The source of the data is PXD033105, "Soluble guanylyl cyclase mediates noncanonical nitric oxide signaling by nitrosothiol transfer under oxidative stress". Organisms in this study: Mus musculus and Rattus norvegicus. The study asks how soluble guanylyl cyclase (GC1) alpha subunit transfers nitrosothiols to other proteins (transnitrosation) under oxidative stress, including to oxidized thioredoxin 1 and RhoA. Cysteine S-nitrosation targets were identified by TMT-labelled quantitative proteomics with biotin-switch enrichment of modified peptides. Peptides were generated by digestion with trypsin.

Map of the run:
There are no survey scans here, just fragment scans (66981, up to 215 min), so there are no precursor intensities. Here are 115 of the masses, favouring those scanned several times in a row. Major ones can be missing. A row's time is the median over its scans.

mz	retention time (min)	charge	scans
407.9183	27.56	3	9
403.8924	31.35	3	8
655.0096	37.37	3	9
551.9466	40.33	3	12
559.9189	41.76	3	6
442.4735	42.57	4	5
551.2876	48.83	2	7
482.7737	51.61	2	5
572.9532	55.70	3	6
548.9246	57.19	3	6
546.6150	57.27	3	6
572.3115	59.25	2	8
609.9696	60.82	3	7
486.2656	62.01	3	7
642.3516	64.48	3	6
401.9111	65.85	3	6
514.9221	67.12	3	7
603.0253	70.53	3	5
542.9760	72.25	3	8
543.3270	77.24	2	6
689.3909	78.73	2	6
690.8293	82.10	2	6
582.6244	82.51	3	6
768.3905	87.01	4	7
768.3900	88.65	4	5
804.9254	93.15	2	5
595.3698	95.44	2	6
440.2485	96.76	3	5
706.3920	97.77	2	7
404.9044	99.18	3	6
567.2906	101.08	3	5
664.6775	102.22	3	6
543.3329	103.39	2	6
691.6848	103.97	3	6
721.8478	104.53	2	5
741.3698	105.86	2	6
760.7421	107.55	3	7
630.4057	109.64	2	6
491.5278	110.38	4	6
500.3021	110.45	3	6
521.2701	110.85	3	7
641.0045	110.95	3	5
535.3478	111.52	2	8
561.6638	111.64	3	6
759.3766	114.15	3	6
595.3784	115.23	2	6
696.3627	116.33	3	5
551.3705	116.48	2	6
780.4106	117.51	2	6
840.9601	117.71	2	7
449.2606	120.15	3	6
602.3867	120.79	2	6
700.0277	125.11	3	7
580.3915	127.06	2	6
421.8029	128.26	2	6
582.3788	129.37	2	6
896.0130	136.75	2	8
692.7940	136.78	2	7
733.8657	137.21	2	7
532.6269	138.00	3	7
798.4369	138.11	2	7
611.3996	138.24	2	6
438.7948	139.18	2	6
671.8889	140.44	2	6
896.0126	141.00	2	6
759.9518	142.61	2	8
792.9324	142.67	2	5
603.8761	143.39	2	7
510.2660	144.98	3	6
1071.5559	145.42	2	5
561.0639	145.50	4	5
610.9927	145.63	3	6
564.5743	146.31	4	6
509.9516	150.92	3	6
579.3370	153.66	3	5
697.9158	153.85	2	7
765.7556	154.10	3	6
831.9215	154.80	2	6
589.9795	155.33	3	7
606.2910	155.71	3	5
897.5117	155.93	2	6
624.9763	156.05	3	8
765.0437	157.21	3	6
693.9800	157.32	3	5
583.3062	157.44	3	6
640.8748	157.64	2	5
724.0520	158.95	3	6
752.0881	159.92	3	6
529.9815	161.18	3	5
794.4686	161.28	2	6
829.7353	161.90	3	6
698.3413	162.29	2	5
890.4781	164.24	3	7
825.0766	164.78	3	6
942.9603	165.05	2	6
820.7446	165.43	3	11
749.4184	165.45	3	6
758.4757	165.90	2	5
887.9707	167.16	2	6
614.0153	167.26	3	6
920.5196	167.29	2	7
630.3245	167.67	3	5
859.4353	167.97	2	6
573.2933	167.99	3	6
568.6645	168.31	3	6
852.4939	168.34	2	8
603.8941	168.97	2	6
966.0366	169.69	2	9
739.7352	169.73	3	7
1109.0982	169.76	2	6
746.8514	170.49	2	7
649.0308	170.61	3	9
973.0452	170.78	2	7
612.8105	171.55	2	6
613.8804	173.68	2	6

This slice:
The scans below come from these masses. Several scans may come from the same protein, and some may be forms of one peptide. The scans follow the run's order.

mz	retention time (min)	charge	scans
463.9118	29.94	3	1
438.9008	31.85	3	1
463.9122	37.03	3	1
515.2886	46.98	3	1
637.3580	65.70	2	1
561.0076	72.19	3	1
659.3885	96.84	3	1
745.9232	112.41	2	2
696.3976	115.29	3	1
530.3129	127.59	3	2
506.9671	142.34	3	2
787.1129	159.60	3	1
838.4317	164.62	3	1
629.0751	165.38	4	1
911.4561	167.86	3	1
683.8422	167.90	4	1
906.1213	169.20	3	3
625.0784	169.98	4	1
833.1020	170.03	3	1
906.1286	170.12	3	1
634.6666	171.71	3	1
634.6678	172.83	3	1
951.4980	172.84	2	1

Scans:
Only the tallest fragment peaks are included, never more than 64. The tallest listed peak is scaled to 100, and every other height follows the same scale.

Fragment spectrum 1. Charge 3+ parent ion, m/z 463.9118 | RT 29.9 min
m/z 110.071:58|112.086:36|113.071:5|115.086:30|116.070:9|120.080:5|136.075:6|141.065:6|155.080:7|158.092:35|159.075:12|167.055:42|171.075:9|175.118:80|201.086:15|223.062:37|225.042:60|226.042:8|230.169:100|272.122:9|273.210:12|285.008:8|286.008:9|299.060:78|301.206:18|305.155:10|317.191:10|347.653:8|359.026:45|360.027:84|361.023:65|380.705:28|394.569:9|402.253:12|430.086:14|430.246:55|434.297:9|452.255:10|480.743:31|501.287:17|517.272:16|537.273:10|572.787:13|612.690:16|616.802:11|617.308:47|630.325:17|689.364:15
Match: [+229.1629]-AEAESRAEAAR
P(correct): 0.99
Peak annotations: 230.169 -> whole tag, 175.118 -> y1, 430.246 -> b2, 112.086 -> imm(R-NH3), 158.092 -> y1-NH3, 480.743 -> y9 2+, 380.705 -> y7 2+, 301.206 -> b1, 630.325 -> b4, 501.287 -> b3, 517.272 -> y5, 572.787 -> b9 2+, 402.253 -> a2, 273.210 -> a1, 537.273 -> b8 2+, 317.191 -> y3, 272.122 -> int(AEA)

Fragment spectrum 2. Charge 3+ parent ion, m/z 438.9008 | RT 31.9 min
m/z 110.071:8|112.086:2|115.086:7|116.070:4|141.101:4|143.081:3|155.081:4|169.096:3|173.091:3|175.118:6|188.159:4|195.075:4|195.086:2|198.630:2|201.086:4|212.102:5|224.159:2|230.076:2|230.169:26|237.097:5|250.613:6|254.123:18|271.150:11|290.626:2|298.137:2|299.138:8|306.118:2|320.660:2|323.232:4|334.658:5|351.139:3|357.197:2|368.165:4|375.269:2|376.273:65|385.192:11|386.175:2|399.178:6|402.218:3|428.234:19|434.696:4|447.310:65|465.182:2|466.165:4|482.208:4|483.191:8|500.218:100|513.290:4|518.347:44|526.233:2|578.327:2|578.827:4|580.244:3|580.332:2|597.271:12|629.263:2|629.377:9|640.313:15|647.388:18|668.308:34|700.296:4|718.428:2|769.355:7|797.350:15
Match: NRNDPAEAAK[+229.1629]
P(correct): 0.99
Peak annotations: 500.218 -> b4, 447.310 -> y2, 376.273 -> y1, 518.347 -> y3, 668.308 -> b6, 230.169 -> whole tag, 254.123 -> b2-NH3, 647.388 -> y4, 640.313 -> a6, 797.350 -> b7, 597.271 -> b5, 385.192 -> b3, 271.150 -> b2, 629.377 -> y4-H2O, 483.191 -> b4-NH3, 299.138 -> b5 2+, 115.086 -> int(AA-CO), 769.355 -> a7, 399.178 -> b7 2+, 250.613 -> b4 2+, 334.658 -> b6 2+, 201.086 -> int(AE), 434.696 -> b8 2+, 368.165 -> b3-NH3, 482.208 -> b4-H2O, 141.101 -> int(PA-CO), 169.096 -> int(PA), 143.081 -> int(AA), 580.244 -> b5-NH3, 173.091 -> int(AE-CO), 298.137 -> int(PAE), 357.197 -> a3, 290.626 -> b5-NH3 2+, 386.175 -> int(RND), 718.428 -> y5, 112.086 -> imm(R-NH3), 224.159 -> y2 2+, 230.076 -> int(ND)

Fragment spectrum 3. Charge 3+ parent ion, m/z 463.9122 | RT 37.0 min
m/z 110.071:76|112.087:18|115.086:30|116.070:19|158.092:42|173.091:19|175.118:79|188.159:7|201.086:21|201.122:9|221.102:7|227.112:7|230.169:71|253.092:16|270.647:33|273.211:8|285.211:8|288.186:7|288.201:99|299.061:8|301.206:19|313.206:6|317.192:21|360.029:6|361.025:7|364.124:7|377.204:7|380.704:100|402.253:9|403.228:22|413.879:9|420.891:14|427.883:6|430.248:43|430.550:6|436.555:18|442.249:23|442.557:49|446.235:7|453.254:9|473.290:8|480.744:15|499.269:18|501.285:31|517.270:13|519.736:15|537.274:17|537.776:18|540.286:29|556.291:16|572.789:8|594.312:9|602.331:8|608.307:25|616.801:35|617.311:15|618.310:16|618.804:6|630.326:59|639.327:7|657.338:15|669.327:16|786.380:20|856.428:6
Same precursor as scan 1, but 7 min later. Recurring here: scan 1's b4, b8 2+, b9 2+, y1, y3, y5, y7 2+ and y9 2+.
Match: [+229.1629]-AEAESRAEAAR
P(correct): 0.99
Peak annotations: 380.704 -> y7 2+, 175.118 -> y1, 230.169 -> whole tag, 630.326 -> b4, 430.248 -> b2, 158.092 -> y1-NH3, 501.285 -> b3, 608.307 -> b10 2+, 317.192 -> y3, 301.206 -> b1, 112.087 -> imm(R-NH3), 537.776 -> b8 2+ iso1, 537.274 -> b8 2+, 480.744 -> y9 2+, 517.270 -> y5, 402.253 -> a2, 273.211 -> a1, 473.290 -> a3, 572.789 -> b9 2+, 602.331 -> a4, 446.235 -> y4, 856.428 -> b6-NH3

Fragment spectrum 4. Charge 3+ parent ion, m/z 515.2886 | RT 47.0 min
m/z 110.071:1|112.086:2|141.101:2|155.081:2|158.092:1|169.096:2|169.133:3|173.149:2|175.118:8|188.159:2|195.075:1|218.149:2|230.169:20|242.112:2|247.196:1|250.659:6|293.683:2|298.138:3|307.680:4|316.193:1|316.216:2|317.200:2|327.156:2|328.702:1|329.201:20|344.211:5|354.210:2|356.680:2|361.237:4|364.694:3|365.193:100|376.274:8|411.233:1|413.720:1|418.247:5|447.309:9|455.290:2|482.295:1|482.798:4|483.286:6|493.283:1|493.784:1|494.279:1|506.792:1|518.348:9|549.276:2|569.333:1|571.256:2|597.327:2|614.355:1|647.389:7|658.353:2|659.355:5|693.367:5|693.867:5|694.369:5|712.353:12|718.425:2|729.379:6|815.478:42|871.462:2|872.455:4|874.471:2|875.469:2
Against scan 2, this peptide measures about 229.16 Da heavier. The peaks in common include that scan's y1, y2, y3, y4 and y5. Moved by the same mass, divided by the ion's charge: scan 2's b3 to 614.355, b4 to 729.379, b4 2+ to 365.193, b5 2+ to 413.720, b8 2+ to 549.276.
Match: [+229.1629]-NRNDPAEAAK[+229.1629]
P(correct): 0.99
Peak annotations: 365.193 -> b4 2+, 815.478 -> y6, 230.169 -> whole tag, 712.353 -> b4-NH3, 447.309 -> y2, 518.348 -> y3, 376.274 -> y1, 647.389 -> y4, 729.379 -> b4, 250.659 -> b2 2+, 483.286 -> b2-NH3, 344.211 -> b1, 307.680 -> b3 2+, 298.138 -> int(PAE), 549.276 -> b8 2+, 169.096 -> int(PA), 597.327 -> b3-NH3, 112.086 -> imm(R-NH3), 316.216 -> a1, 141.101 -> int(PA-CO), 356.680 -> b4-NH3 2+, 718.425 -> y5, 413.720 -> b5 2+, 614.355 -> b3, 482.295 -> b2-H2O

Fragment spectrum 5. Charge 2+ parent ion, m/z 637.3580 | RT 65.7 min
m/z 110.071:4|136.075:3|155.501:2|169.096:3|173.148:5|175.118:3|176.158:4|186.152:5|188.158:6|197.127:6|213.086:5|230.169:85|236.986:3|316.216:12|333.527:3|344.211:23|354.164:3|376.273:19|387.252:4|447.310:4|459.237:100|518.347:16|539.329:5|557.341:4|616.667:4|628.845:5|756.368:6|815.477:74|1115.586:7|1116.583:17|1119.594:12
Compared with scan 2, the neutral mass is about 40.98 Da lighter. Recurring here: scan 2's y1, y2 and y3. Shifted by that mass: that scan's b3 to 344.211 (b1 here), b4 to 459.237 (b2 here), b7 to 756.368 (b5 here).
Match: [+229.1629]-NDPAEAAK[+229.1629]
P(correct): 0.99
Peak annotations: 459.237 -> b2, 230.169 -> whole tag, 815.477 -> y6, 344.211 -> b1, 376.273 -> y1, 518.347 -> y3, 316.216 -> a1, 756.368 -> b5, 628.845 -> parent-NH3 2+, 213.086 -> int(DP), 447.310 -> y2, 169.096 -> int(PA)

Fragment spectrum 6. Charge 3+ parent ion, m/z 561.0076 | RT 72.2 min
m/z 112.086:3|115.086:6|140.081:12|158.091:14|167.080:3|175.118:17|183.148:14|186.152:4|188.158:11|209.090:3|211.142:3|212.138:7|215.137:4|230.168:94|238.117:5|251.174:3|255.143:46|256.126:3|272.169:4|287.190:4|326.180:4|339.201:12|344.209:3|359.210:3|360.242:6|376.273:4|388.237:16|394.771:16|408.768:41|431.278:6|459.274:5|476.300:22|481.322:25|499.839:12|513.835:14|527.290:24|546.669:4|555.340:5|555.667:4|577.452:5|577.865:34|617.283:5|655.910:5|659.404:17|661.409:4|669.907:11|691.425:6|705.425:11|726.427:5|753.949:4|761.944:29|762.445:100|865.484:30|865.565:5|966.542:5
Match: [+229.1629]-GTAK[+229.1629]PLQPSAPR
P(correct): 0.99
Peak annotations: 230.168 -> whole tag, 255.143 -> y2-NH3, 408.768 -> b4 2+, 577.865 -> b7 2+, 865.484 -> y8, 527.290 -> y5, 175.118 -> y1, 388.237 -> b2, 158.091 -> y1-NH3, 513.835 -> b6 2+, 339.201 -> int(PLQ), 669.907 -> b9 2+, 705.425 -> b10 2+, 431.278 -> a3, 360.242 -> a2, 459.274 -> b3, 238.117 -> int(PSA-H2O), 287.190 -> b1, 753.949 -> b11 2+, 272.169 -> y2, 326.180 -> y3-NH3, 112.086 -> imm(R-NH3), 256.126 -> int(PSA)

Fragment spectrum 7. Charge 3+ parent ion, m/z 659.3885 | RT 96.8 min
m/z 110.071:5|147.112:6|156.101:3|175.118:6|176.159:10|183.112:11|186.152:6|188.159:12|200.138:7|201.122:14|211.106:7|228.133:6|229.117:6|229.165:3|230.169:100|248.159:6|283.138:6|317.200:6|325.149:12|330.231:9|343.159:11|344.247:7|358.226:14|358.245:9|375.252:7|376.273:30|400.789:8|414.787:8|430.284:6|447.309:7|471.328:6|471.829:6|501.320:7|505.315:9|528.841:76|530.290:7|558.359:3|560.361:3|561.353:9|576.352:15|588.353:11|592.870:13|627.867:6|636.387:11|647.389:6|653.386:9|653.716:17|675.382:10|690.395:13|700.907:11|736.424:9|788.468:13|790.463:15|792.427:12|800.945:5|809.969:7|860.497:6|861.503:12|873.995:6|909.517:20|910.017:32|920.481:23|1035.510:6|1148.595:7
Match: [+229.1629]-QK[+229.1629]ILDQSEAEK[+229.1629]
P(correct): 0.99
Peak annotations: 230.169 -> whole tag, 528.841 -> b5 2+, 376.273 -> y1, 920.481 -> y6, 653.716 -> parent-NH3 3+, 576.352 -> y3, 358.226 -> b1, 201.122 -> int(LD-CO), 592.870 -> b6 2+, 792.427 -> y5, 700.907 -> b8 2+, 636.387 -> b7 2+, 505.315 -> y2, 330.231 -> a1, 736.424 -> b9 2+, 358.245 -> b2 2+, 653.386 -> parent-H2O 3+, 414.787 -> b3 2+, 1148.595 -> y8, 809.969 -> y10 2+, 1035.510 -> y7, 229.117 -> int(LD), 471.829 -> b4 2+ iso1, 471.328 -> b4 2+, 627.867 -> b7-NH3 2+, 800.945 -> b10 2+

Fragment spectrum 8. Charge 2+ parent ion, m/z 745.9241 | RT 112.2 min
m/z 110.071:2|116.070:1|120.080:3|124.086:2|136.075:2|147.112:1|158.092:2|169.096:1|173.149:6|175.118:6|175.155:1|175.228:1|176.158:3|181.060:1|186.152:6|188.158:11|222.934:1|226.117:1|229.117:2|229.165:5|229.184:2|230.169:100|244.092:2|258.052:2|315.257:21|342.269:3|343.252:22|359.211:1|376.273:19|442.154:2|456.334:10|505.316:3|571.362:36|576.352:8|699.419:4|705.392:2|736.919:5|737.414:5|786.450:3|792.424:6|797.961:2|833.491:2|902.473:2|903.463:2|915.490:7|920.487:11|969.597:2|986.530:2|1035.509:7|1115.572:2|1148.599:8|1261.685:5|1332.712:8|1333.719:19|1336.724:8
Relative to scan 7, this peptide measures about 485.31 Da lighter. The peaks in common include scan 7's y1, y2, y3, y5, y6, y7 and y8.
Match: [+229.1629]-ILDQSEAEK[+229.1629]
P(correct): 0.99
Peak annotations: 230.169 -> whole tag, 571.362 -> b3, 343.252 -> b1, 315.257 -> a1, 376.273 -> y1, 920.487 -> y6, 456.334 -> b2, 1148.599 -> y8, 576.352 -> y3, 1035.509 -> y7, 915.490 -> b6, 792.424 -> y5, 737.414 -> parent-NH3 2+, 736.919 -> parent-H2O 2+, 699.419 -> b4, 786.450 -> b5, 505.316 -> y2, 986.530 -> b7, 244.092 -> int(DQ), 1115.572 -> b8, 705.392 -> y4, 903.463 -> y6-NH3, 902.473 -> y6-H2O, 229.117 -> int(LD)

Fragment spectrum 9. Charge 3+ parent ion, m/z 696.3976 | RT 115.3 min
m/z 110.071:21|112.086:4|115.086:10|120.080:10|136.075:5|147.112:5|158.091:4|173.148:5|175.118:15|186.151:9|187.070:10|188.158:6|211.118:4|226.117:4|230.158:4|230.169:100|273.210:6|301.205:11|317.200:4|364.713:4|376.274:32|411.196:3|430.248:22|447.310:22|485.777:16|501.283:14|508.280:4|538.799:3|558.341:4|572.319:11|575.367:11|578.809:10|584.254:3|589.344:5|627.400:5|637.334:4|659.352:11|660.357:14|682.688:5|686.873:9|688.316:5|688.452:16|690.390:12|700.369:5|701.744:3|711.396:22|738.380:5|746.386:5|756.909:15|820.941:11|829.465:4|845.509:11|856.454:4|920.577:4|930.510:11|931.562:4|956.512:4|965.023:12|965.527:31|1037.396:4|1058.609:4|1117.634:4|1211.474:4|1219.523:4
Match: [+229.1629]-AEAARIEGEGSVLQAK[+229.1629]
P(correct): 0.99
Peak annotations: 230.169 -> whole tag, 376.274 -> y1, 447.310 -> y2, 430.248 -> b2, 711.396 -> b5-NH3, 485.777 -> b7 2+, 688.452 -> y4, 756.909 -> b13 2+, 501.283 -> b3, 690.390 -> parent-H2O 3+, 572.319 -> b4, 301.205 -> b1, 575.367 -> y3, 820.941 -> b14 2+, 187.070 -> int(EG), 578.809 -> b9 2+, 273.210 -> a1, 700.369 -> b12 2+, 856.454 -> b15 2+, 364.713 -> b5 2+, 1117.634 -> y9, 829.465 -> y14 2+, 112.086 -> imm(R-NH3), 931.562 -> y7, 558.341 -> y3-NH3

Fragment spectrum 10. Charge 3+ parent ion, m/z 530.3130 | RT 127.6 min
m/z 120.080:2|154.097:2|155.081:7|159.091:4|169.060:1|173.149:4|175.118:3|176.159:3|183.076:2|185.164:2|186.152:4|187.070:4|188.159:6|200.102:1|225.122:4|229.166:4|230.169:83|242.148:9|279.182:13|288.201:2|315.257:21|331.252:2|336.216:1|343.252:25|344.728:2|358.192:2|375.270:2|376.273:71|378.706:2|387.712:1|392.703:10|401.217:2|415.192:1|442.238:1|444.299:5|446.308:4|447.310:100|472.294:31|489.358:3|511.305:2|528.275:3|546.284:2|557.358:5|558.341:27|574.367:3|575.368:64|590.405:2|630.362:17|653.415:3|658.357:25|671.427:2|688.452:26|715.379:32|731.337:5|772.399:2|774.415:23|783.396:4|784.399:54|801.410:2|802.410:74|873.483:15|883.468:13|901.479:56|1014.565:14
Against scan 9, this peptide measures about 498.25 Da lighter. Recurring here: that scan's y1, y2, y3 and y4.
Match: [+229.1629]-IEGEGSVLQAK[+229.1629]
P(correct): 0.99
Peak annotations: 447.310 -> y2, 230.169 -> whole tag, 802.410 -> b6, 376.273 -> y1, 575.368 -> y3, 901.479 -> b7, 784.399 -> b6-H2O, 715.379 -> b5, 472.294 -> b2, 558.341 -> y3-NH3, 688.452 -> y4, 658.357 -> b4, 343.252 -> b1, 774.415 -> a6, 315.257 -> a1, 630.362 -> a4, 873.483 -> a7, 1014.565 -> b8, 883.468 -> b7-H2O, 242.148 -> int(LQ), 557.358 -> y3-H2O, 444.299 -> a2, 187.070 -> int(EG), 344.728 -> y4 2+, 671.427 -> y4-NH3, 511.305 -> b3-H2O, 336.216 -> y4-NH3 2+, 169.060 -> int(EG-H2O), 200.102 -> int(QA)

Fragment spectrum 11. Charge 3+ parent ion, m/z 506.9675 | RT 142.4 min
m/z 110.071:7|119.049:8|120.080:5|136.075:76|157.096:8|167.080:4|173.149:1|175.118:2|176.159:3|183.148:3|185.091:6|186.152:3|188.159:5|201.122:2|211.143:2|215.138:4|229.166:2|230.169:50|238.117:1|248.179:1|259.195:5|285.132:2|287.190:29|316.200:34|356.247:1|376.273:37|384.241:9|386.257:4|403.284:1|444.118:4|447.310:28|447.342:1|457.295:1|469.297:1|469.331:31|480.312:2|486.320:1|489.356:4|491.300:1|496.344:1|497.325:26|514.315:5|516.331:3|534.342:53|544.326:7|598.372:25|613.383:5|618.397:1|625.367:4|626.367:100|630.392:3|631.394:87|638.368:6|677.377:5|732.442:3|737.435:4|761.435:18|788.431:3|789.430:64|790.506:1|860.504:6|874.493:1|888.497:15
Match: [+229.1629]-GPLEYVPSAK[+229.1629]
P(correct): 0.99
Peak annotations: 626.367 -> b4, 631.394 -> y4, 136.075 -> imm(Y), 789.430 -> b5, 534.342 -> y3, 230.169 -> whole tag, 376.273 -> y1, 316.200 -> y4 2+, 469.331 -> a3, 287.190 -> b1, 447.310 -> y2, 497.325 -> b3, 598.372 -> a4, 761.435 -> a5, 888.497 -> b6, 384.241 -> b2, 157.096 -> int(PS-CO), 860.504 -> a6, 185.091 -> int(PS), 613.383 -> y4-H2O, 259.195 -> a1, 167.080 -> int(PS-H2O), 516.331 -> y3-H2O, 183.148 -> int(PL-CO), 211.143 -> int(PL), 356.247 -> a2

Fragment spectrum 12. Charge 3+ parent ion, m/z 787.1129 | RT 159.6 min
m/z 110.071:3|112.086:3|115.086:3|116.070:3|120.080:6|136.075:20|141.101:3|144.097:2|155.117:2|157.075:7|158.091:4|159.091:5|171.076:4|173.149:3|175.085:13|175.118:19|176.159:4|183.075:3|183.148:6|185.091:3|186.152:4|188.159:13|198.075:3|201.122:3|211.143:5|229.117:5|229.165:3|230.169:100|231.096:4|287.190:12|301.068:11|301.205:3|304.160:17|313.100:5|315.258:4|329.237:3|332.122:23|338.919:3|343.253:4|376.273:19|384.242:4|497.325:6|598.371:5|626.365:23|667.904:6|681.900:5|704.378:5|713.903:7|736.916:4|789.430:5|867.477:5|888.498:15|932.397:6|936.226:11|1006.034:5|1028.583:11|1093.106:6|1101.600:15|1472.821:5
Against scan 11, this peptide measures about 840.44 Da heavier. Recurring here: scan 11's b1, b2, b3, b4, b5 and b6.
Match: [+229.1629]-GPLEYVPSAK[+229.1629]VEVVEER
P(correct): 0.99
Peak annotations: 230.169 -> whole tag, 626.365 -> b4, 136.075 -> imm(Y), 175.118 -> y1, 304.160 -> y2, 888.498 -> b6, 287.190 -> b1, 1028.583 -> b15 2+, 497.325 -> b3, 1093.106 -> b16 2+, 598.371 -> a4, 789.430 -> b5, 867.477 -> y13 2+, 158.091 -> y1-NH3, 384.242 -> b2, 112.086 -> imm(R-NH3)

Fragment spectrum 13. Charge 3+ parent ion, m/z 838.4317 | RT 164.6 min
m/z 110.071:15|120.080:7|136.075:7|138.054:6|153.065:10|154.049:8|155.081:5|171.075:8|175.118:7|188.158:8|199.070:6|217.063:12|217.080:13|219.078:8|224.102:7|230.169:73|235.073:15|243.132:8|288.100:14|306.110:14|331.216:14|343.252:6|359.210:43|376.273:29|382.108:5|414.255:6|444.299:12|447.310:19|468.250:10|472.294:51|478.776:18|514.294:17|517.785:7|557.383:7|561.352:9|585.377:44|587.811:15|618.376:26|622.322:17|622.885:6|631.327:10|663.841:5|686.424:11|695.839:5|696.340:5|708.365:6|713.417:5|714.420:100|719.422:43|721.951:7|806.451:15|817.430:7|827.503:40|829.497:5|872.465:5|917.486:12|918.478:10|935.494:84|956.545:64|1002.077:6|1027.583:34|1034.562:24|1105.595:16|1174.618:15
Match: [+229.1629]-ELLELEAM[+15.9949]SM[+15.9949]AVESTGNAK[+229.1629]
P(correct): 0.99
Peak annotations: 714.420 -> b4, 935.494 -> y7, 230.169 -> whole tag, 956.545 -> b6, 472.294 -> b2, 585.377 -> b3, 719.422 -> y5, 359.210 -> b1, 827.503 -> b5, 1027.583 -> b7, 376.273 -> y1, 618.376 -> y4, 1034.562 -> y8, 447.310 -> y2, 1105.595 -> y9, 1174.618 -> b8, 806.451 -> y6, 235.073 -> int(M[+15.9949]S), 306.110 -> int(AM[+15.9949]S), 331.216 -> a1, 288.100 -> int(AM[+15.9949]S-H2O), 217.080 -> int(ES), 444.299 -> a2, 917.486 -> y7-H2O, 217.063 -> int(M[+15.9949]S-H2O), 686.424 -> a4, 468.250 -> y7 2+, 561.352 -> y3, 243.132 -> int(LE), 219.078 -> int(AM[+15.9949]), 557.383 -> a3, 517.785 -> y8 2+, 199.070 -> int(ES-H2O), 382.108 -> int(M[+15.9949]SM[+15.9949])

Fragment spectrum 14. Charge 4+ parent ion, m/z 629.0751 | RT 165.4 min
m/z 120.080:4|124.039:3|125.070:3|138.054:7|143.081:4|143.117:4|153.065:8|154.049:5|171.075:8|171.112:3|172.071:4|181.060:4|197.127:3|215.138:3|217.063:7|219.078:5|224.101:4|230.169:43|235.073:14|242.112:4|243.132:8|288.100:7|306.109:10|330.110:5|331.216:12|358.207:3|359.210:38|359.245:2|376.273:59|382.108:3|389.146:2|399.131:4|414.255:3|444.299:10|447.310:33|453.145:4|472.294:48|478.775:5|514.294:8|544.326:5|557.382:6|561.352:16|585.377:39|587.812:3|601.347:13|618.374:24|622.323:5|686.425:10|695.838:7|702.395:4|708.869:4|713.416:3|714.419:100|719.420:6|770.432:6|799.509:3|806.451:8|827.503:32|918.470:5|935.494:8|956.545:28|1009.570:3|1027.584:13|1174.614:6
Same neutral mass as scan 13, at another charge. Shared peaks include scan 13's b8, y1, y2, y3, y4, y5, y6 and y7.
Match: [+229.1629]-ELLELEAM[+15.9949]SM[+15.9949]AVESTGNAK[+229.1629]
P(correct): 0.99
Peak annotations: 714.419 -> b4, 376.273 -> y1, 472.294 -> b2, 230.169 -> whole tag, 585.377 -> b3, 359.210 -> b1, 447.310 -> y2, 827.503 -> b5, 956.545 -> b6, 618.374 -> y4, 561.352 -> y3, 235.073 -> int(M[+15.9949]S), 601.347 -> y4-NH3, 1027.584 -> b7, 331.216 -> a1, 444.299 -> a2, 306.109 -> int(AM[+15.9949]S), 686.425 -> a4, 243.132 -> int(LE), 806.451 -> y6, 935.494 -> y7, 288.100 -> int(AM[+15.9949]S-H2O), 217.063 -> int(M[+15.9949]S-H2O), 1174.614 -> b8, 719.420 -> y5, 557.382 -> a3, 219.078 -> int(AM[+15.9949]), 544.326 -> y3-NH3, 918.470 -> y7-NH3, 702.395 -> y5-NH3, 172.071 -> int(GN), 453.145 -> int(AM[+15.9949]SM[+15.9949]), 143.117 -> int(AV-CO), 382.108 -> int(M[+15.9949]SM[+15.9949]), 215.138 -> int(LE-CO), 171.112 -> int(AV), 799.509 -> a5, 1009.570 -> b7-H2O, 359.245 -> y1-NH3

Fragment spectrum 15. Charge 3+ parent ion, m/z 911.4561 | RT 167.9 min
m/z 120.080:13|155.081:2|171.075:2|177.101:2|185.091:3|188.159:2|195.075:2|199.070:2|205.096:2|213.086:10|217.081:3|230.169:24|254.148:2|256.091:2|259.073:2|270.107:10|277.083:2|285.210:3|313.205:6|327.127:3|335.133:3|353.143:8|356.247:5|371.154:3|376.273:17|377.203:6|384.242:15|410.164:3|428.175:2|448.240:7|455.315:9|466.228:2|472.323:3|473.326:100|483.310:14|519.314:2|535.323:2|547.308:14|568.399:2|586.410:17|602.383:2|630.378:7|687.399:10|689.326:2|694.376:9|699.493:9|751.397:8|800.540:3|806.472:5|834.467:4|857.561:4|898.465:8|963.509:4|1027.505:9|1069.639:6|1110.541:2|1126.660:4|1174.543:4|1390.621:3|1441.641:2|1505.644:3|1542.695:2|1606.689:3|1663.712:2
Match: [+229.1629]-M[+15.9949]AVFGFEM[+15.9949]SEDTGPDGTLLPK[+229.1629]
P(correct): 0.99
Peak annotations: 473.326 -> y2, 230.169 -> whole tag, 376.273 -> y1, 586.410 -> y3, 384.242 -> b2-CH4SO, 547.308 -> b3, 483.310 -> b3-CH4SO, 120.080 -> imm(F), 270.107 -> int(GPD), 687.399 -> b5-CH4SO, 213.086 -> int(PD), 694.376 -> b4, 699.493 -> y4, 455.315 -> y2-H2O, 1027.505 -> b7, 898.465 -> b6, 751.397 -> b5, 630.378 -> b4-CH4SO, 448.240 -> b2, 377.203 -> b1, 1069.639 -> y8, 834.467 -> b6-CH4SO, 857.561 -> y6, 963.509 -> b7-CH4SO, 1174.543 -> b8, 1126.660 -> y9, 1390.621 -> b10, 217.081 -> int(SE), 185.091 -> int(PD-CO), 1606.689 -> b12, 371.154 -> int(DTGP), 800.540 -> y5, 1505.644 -> b11, 327.127 -> int(GPDG), 177.101 -> int(FG-CO), 1663.712 -> b13, 277.083 -> int(EM[+15.9949]), 519.314 -> a3, 155.081 -> int(GP), 535.323 -> y8 2+, 1441.641 -> b11-CH4SO, 199.070 -> int(SE-H2O), 205.096 -> int(FG), 259.073 -> int(EM[+15.9949]-H2O), 1542.695 -> b12-CH4SO, 1110.541 -> b8-CH4SO, 568.399 -> y3-H2O

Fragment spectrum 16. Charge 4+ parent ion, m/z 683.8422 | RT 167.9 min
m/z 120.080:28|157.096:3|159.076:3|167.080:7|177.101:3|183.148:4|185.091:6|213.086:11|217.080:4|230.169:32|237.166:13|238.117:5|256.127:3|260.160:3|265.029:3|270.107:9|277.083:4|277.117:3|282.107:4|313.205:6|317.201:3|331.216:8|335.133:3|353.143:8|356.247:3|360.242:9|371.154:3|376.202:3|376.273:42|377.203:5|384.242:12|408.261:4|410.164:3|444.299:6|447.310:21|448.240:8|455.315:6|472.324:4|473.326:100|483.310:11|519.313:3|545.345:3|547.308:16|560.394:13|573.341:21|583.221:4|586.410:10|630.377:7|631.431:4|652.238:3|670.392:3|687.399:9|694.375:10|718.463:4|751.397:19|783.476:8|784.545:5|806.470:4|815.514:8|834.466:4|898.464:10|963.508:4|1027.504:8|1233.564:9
Same neutral mass as scan 15, in a different charge state and at about the same time. Shared peaks include scan 15's b3, b4, b5, b6, b7, y1, y2 and y3.
Match: [+229.1629]-M[+15.9949]AVFGFEM[+15.9949]SEDTGPDGTLLPK[+229.1629]
P(correct): 0.99
Peak annotations: 473.326 -> y2, 376.273 -> y1, 230.169 -> whole tag, 120.080 -> imm(F), 751.397 -> b5, 547.308 -> b3, 237.166 -> y2 2+, 384.242 -> b2-CH4SO, 213.086 -> int(PD), 483.310 -> b3-CH4SO, 586.410 -> y3, 694.375 -> b4, 898.464 -> b6, 687.399 -> b5-CH4SO, 270.107 -> int(GPD), 1027.504 -> b7, 448.240 -> b2, 630.377 -> b4-CH4SO, 185.091 -> int(PD-CO), 455.315 -> y2-H2O, 238.117 -> int(TGP-H2O), 377.203 -> b1, 217.080 -> int(SE), 963.508 -> b7-CH4SO, 277.083 -> int(EM[+15.9949]), 834.466 -> b6-CH4SO, 371.154 -> int(DTGP), 256.127 -> int(TGP), 277.117 -> int(FE), 159.076 -> int(TG), 519.313 -> a3

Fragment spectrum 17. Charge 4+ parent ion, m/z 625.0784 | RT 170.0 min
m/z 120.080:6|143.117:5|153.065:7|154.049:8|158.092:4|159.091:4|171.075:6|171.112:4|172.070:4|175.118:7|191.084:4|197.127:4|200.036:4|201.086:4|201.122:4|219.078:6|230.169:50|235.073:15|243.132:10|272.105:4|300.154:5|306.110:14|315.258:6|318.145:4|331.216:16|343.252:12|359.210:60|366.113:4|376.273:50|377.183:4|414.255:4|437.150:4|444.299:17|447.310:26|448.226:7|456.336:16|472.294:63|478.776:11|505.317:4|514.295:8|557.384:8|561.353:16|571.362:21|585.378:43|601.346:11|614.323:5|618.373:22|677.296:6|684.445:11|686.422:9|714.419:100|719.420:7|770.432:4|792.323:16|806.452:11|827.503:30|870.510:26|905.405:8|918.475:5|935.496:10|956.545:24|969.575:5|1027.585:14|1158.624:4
Relative to scan 14, this peptide measures about 15.99 Da lighter. The peaks in common include scan 14's b7, y1, y2, y3, y4, y5, y6 and y7. Moved by the same mass: that scan's b8 to 1158.624.
Match: [+229.1629]-ELLELEAMSM[+15.9949]AVESTGNAK[+229.1629]
P(correct): 0.85
Other candidates: [+229.1629]-ELLELEAM[+15.9949]SMAVESTGNAK[+229.1629] - 0.15
Peak annotations under the best match: 714.419 -> b4, 472.294 -> b2, 359.210 -> b1, 376.273 -> y1, 230.169 -> whole tag, 585.378 -> b3, 827.503 -> b5, 447.310 -> y2, 956.545 -> b6, 618.373 -> y4, 444.299 -> a2, 331.216 -> a1, 561.353 -> y3, 235.073 -> int(SM[+15.9949]), 306.110 -> int(SM[+15.9949]A), 1027.585 -> b7, 601.346 -> y4-NH3, 806.452 -> y6, 243.132 -> int(LE), 935.496 -> y7, 686.422 -> a4, 557.384 -> a3, 719.420 -> y5, 219.078 -> int(MS), 300.154 -> int(AVE), 143.117 -> int(AV-CO), 918.475 -> y7-NH3, 201.086 -> int(EA), 437.150 -> int(AMSM[+15.9949]), 191.084 -> int(MS-CO), 1158.624 -> b8, 172.070 -> int(GN), 318.145 -> int(M[+15.9949]AV), 171.112 -> int(AV), 366.113 -> int(MSM[+15.9949])

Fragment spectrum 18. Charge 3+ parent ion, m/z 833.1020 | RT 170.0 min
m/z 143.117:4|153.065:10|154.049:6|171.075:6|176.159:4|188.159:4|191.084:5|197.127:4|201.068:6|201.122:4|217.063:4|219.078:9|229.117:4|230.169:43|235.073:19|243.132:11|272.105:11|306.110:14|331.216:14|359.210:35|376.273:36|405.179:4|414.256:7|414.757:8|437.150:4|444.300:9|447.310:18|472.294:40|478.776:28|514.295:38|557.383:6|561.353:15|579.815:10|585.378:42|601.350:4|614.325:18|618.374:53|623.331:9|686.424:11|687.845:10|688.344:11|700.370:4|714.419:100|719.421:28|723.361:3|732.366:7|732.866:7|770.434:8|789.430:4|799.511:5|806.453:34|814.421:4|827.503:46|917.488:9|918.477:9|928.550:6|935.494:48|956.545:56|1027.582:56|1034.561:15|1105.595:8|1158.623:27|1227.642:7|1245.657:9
The same neutral mass as scan 17, in a different charge state and at about the same time. Shared peaks include that scan's b8, y1, y2, y3, y4, y5, y6 and y7.
Match: [+229.1629]-ELLELEAMSM[+15.9949]AVESTGNAK[+229.1629]
P(correct): 0.99
Peak annotations: 714.419 -> b4, 1027.582 -> b7, 956.545 -> b6, 618.374 -> y4, 935.494 -> y7, 827.503 -> b5, 230.169 -> whole tag, 585.378 -> b3, 472.294 -> b2, 376.273 -> y1, 359.210 -> b1, 806.453 -> y6, 719.421 -> y5, 1158.623 -> b8, 235.073 -> int(SM[+15.9949]), 447.310 -> y2, 561.353 -> y3, 1034.561 -> y8, 306.110 -> int(SM[+15.9949]A), 331.216 -> a1, 686.424 -> a4, 243.132 -> int(LE), 917.488 -> y7-H2O, 219.078 -> int(MS), 1245.657 -> b9, 444.300 -> a2, 1105.595 -> y9, 1227.642 -> b9-H2O, 201.068 -> int(MS-H2O), 928.550 -> a6, 557.383 -> a3, 799.511 -> a5, 191.084 -> int(MS-CO), 217.063 -> int(SM[+15.9949]-H2O), 789.430 -> y6-NH3, 437.150 -> int(AMSM[+15.9949]), 601.350 -> y4-NH3, 229.117 -> int(VE), 405.179 -> int(SM[+15.9949]AV), 201.122 -> int(VE-CO)

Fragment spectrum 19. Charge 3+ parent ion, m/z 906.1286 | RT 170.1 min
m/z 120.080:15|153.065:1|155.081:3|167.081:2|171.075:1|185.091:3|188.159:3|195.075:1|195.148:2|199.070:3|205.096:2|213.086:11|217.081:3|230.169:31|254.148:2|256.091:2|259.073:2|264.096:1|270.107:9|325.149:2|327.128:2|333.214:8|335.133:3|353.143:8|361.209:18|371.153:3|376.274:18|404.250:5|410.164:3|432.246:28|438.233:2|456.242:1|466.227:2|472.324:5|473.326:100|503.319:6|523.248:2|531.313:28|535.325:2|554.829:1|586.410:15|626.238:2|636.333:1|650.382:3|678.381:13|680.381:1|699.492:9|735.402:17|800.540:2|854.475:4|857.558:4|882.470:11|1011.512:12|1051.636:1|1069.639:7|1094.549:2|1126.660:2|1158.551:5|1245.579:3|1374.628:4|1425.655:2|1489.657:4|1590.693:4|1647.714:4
Compared with scan 16, the neutral mass is about 15.98 Da lighter. Recurring here: that scan's y1, y2 and y3. Shifted by that mass: that scan's b6 to 882.470, b7 to 1011.512.
Match: [+229.1629]-MAVFGFEM[+15.9949]SEDTGPDGTLLPK[+229.1629]
P(correct): 0.90
Peak annotations: 473.326 -> y2, 230.169 -> whole tag, 531.313 -> b3, 432.246 -> b2, 376.274 -> y1, 361.209 -> b1, 735.402 -> b5, 586.410 -> y3, 120.080 -> imm(F), 678.381 -> b4, 1011.512 -> b7, 882.470 -> b6, 213.086 -> int(PD), 699.492 -> y4, 270.107 -> int(GPD), 333.214 -> a1, 1069.639 -> y8, 503.319 -> a3, 1158.551 -> b8, 404.250 -> a2, 1374.628 -> b10, 1489.657 -> b11, 857.558 -> y6, 854.475 -> a6, 1590.693 -> b12, 1647.714 -> b13, 371.153 -> int(DTGP), 217.081 -> int(SE), 650.382 -> a4, 1245.579 -> b9, 185.091 -> int(PD-CO), 155.081 -> int(GP), 199.070 -> int(SE-H2O), 800.540 -> y5, 1425.655 -> b11-CH4SO, 327.128 -> int(GPDG), 535.325 -> y8 2+, 1126.660 -> y9, 1094.549 -> b8-CH4SO, 205.096 -> int(FG), 554.829 -> y9-H2O 2+, 1051.636 -> y8-H2O

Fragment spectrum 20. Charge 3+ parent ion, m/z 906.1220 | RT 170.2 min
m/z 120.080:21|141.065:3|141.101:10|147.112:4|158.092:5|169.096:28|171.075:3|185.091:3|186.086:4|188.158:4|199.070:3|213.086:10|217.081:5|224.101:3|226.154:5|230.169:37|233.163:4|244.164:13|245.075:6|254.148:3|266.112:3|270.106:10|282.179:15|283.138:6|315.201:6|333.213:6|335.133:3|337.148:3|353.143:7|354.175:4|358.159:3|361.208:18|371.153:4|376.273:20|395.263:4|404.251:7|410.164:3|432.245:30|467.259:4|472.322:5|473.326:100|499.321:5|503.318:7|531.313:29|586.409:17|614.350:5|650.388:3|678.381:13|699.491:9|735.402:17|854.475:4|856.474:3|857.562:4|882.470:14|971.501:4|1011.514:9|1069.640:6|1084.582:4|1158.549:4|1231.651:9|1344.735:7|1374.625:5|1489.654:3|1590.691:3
The same precursor as scan 19 and at about the same time. Recurring here: scan 19's b11, b12, y1, y2, y3, y4, y6 and y8.
Match: [+229.1629]-MAVFGFEM[+15.9949]SEDTGPDGTLLPK[+229.1629]
P(correct): 0.99
Peak annotations: 473.326 -> y2, 230.169 -> whole tag, 432.245 -> b2, 531.313 -> b3, 120.080 -> imm(F), 376.273 -> y1, 361.208 -> b1, 735.402 -> b5, 586.409 -> y3, 882.470 -> b6, 678.381 -> b4, 213.086 -> int(PD), 270.106 -> int(GPD), 1011.514 -> b7, 699.491 -> y4, 404.251 -> a2, 503.318 -> a3, 1069.640 -> y8, 245.075 -> int(ED), 333.213 -> a1, 217.081 -> int(SE), 1374.625 -> b10, 1158.549 -> b8, 857.562 -> y6, 371.153 -> int(DTGP), 854.475 -> a6, 650.388 -> a4, 1489.654 -> b11, 199.070 -> int(SE-H2O), 1590.691 -> b12, 185.091 -> int(PD-CO)

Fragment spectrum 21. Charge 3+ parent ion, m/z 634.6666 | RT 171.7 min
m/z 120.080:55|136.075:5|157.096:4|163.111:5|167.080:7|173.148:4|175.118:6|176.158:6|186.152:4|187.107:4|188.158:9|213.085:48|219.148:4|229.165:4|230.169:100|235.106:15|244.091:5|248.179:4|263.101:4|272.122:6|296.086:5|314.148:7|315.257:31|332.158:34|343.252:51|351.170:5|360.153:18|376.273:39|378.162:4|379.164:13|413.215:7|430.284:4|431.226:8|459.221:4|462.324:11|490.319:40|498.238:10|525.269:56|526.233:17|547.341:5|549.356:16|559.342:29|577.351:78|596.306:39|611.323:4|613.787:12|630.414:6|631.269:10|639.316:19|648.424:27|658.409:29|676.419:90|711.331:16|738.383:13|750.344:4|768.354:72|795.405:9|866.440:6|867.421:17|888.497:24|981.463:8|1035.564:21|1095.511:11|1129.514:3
Match: [+229.1629]-LFSVPDFVGDAC[+45.9877]K[+229.1629]
P(correct): 0.99
Peak annotations: 230.169 -> whole tag, 676.419 -> b4, 577.351 -> b3, 768.354 -> y5, 525.269 -> y2, 120.080 -> imm(F), 343.252 -> b1, 213.085 -> int(PD), 490.319 -> b2, 596.306 -> y3, 376.273 -> y1, 315.257 -> a1, 658.409 -> b4-H2O, 559.342 -> b3-H2O, 648.424 -> a4, 888.497 -> b6, 1035.564 -> b7, 360.153 -> int(PDF), 867.421 -> y6, 549.356 -> a3, 711.331 -> y4, 235.106 -> int(FS), 613.787 -> y9 2+, 462.324 -> a2, 631.269 -> int(PDFVGD), 431.226 -> int(FSVP), 272.122 -> int(VGD), 244.091 -> int(GDA), 750.344 -> y5-H2O, 459.221 -> int(VPDF), 263.101 -> int(DF), 157.096 -> int(VG), 187.107 -> int(SV), 1129.514 -> y8

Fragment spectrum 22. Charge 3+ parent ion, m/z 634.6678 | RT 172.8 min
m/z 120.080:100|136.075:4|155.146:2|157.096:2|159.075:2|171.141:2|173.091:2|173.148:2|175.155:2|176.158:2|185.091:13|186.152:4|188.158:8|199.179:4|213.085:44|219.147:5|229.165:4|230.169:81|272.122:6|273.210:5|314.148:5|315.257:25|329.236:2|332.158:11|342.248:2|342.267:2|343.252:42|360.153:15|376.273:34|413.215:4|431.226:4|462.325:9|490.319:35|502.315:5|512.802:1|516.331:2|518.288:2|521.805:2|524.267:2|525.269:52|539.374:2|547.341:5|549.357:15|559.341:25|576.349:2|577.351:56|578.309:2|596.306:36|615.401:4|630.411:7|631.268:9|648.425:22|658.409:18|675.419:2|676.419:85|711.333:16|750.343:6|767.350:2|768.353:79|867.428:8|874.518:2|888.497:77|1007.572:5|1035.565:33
The same precursor as scan 21. Shared peaks include that scan's b6, b7, y1, y2, y3, y4, y5 and y6.
Match: [+229.1629]-LFSVPDFVGDAC[+45.9877]K[+229.1629]
P(correct): 0.99
Peak annotations: 120.080 -> imm(F), 676.419 -> b4, 230.169 -> whole tag, 768.353 -> y5, 888.497 -> b6, 577.351 -> b3, 525.269 -> y2, 213.085 -> int(PD), 343.252 -> b1, 596.306 -> y3, 490.319 -> b2, 376.273 -> y1, 1035.565 -> b7, 315.257 -> a1, 559.341 -> b3-H2O, 648.425 -> a4, 658.409 -> b4-H2O, 711.333 -> y4, 360.153 -> int(PDF), 549.357 -> a3, 185.091 -> int(PD-CO), 462.325 -> a2, 631.268 -> int(PDFVGD), 867.428 -> y6, 750.343 -> y5-H2O, 272.122 -> int(VGD), 1007.572 -> a7, 431.226 -> int(FSVP), 157.096 -> int(VG)

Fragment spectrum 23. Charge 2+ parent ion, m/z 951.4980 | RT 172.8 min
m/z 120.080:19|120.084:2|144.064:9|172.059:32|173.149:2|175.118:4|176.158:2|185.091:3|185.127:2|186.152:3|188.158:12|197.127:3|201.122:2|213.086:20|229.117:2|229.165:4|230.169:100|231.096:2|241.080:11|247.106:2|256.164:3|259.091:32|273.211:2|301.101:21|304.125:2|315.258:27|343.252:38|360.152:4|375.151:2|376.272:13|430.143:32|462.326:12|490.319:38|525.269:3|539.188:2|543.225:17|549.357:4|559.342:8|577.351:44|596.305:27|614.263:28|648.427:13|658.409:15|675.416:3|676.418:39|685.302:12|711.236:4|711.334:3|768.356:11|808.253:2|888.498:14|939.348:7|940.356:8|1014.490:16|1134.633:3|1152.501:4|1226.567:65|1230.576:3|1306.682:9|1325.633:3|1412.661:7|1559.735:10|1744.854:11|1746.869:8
The same neutral mass as scan 22, at another charge and at about the same time. Shared peaks include that scan's b3, b4, b6, y1, y2, y3, y4 and y5.
Match: [+229.1629]-LFSVPDFVGDAC[+45.9877]K[+229.1629]
P(correct): 0.99
Peak annotations: 230.169 -> whole tag, 1226.567 -> y9, 577.351 -> b3, 676.418 -> b4, 490.319 -> b2, 343.252 -> b1, 315.258 -> a1, 596.305 -> y3, 213.086 -> int(PD), 120.080 -> imm(F), 1014.490 -> y7, 658.409 -> b4-H2O, 888.498 -> b6, 376.272 -> y1, 648.427 -> a4, 462.326 -> a2, 768.356 -> y5, 1559.735 -> y12, 1306.682 -> b10, 559.342 -> b3-H2O, 1412.661 -> y11, 549.357 -> a3, 360.152 -> int(PDF), 525.269 -> y2, 185.091 -> int(PD-CO), 1325.633 -> y10, 1134.633 -> b8, 197.127 -> int(VP), 711.334 -> y4

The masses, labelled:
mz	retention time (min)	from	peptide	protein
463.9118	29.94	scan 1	[+229.1629]-AEAESRAEAAR	Mvp
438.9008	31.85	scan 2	NRNDPAEAAK[+229.1629]	Mvp
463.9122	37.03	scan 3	[+229.1629]-AEAESRAEAAR	Mvp
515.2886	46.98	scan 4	[+229.1629]-NRNDPAEAAK[+229.1629]	Mvp
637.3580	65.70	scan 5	[+229.1629]-NDPAEAAK[+229.1629]	Mvp
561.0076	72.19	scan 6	[+229.1629]-GTAK[+229.1629]PLQPSAPR	Mvp
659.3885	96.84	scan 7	[+229.1629]-QK[+229.1629]ILDQSEAEK[+229.1629]	Mvp
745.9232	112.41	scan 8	[+229.1629]-ILDQSEAEK[+229.1629]	Mvp
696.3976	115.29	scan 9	[+229.1629]-AEAARIEGEGSVLQAK[+229.1629]	Mvp
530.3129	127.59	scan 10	[+229.1629]-IEGEGSVLQAK[+229.1629]	Mvp
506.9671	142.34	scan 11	[+229.1629]-GPLEYVPSAK[+229.1629]	Mvp
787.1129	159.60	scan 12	[+229.1629]-GPLEYVPSAK[+229.1629]VEVVEER	Mvp
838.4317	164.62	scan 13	[+229.1629]-ELLELEAM[+15.9949]SM[+15.9949]AVESTGNAK[+229.1629]	Mvp
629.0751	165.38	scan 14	[+229.1629]-ELLELEAM[+15.9949]SM[+15.9949]AVESTGNAK[+229.1629]	Mvp
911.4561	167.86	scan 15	[+229.1629]-M[+15.9949]AVFGFEM[+15.9949]SEDTGPDGTLLPK[+229.1629]	Mvp
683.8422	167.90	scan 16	[+229.1629]-M[+15.9949]AVFGFEM[+15.9949]SEDTGPDGTLLPK[+229.1629]	Mvp
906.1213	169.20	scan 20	[+229.1629]-MAVFGFEM[+15.9949]SEDTGPDGTLLPK[+229.1629]	Mvp
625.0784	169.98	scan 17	[+229.1629]-ELLELEAMSM[+15.9949]AVESTGNAK[+229.1629] (site uncertain)	Mvp
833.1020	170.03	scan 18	[+229.1629]-ELLELEAMSM[+15.9949]AVESTGNAK[+229.1629]	Mvp
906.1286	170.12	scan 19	[+229.1629]-MAVFGFEM[+15.9949]SEDTGPDGTLLPK[+229.1629]	Mvp
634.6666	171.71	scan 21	[+229.1629]-LFSVPDFVGDAC[+45.9877]K[+229.1629]	Mvp
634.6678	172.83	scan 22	[+229.1629]-LFSVPDFVGDAC[+45.9877]K[+229.1629]	Mvp
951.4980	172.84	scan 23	[+229.1629]-LFSVPDFVGDAC[+45.9877]K[+229.1629]	Mvp

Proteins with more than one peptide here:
- Scans 1, 2, 3, 4, 5, 6, 7, 8, 9, 10, 11, 12, 13, 14, 15, 16, 17, 18, 19, 20, 21, 22 and 23: 13 peptides of Major vault protein (Mvp, Q62667, Rattus norvegicus). These scans cover residues 361-377, 441-452, 551-573, 601-621, 691-701 and 705-745 of its 861 residues.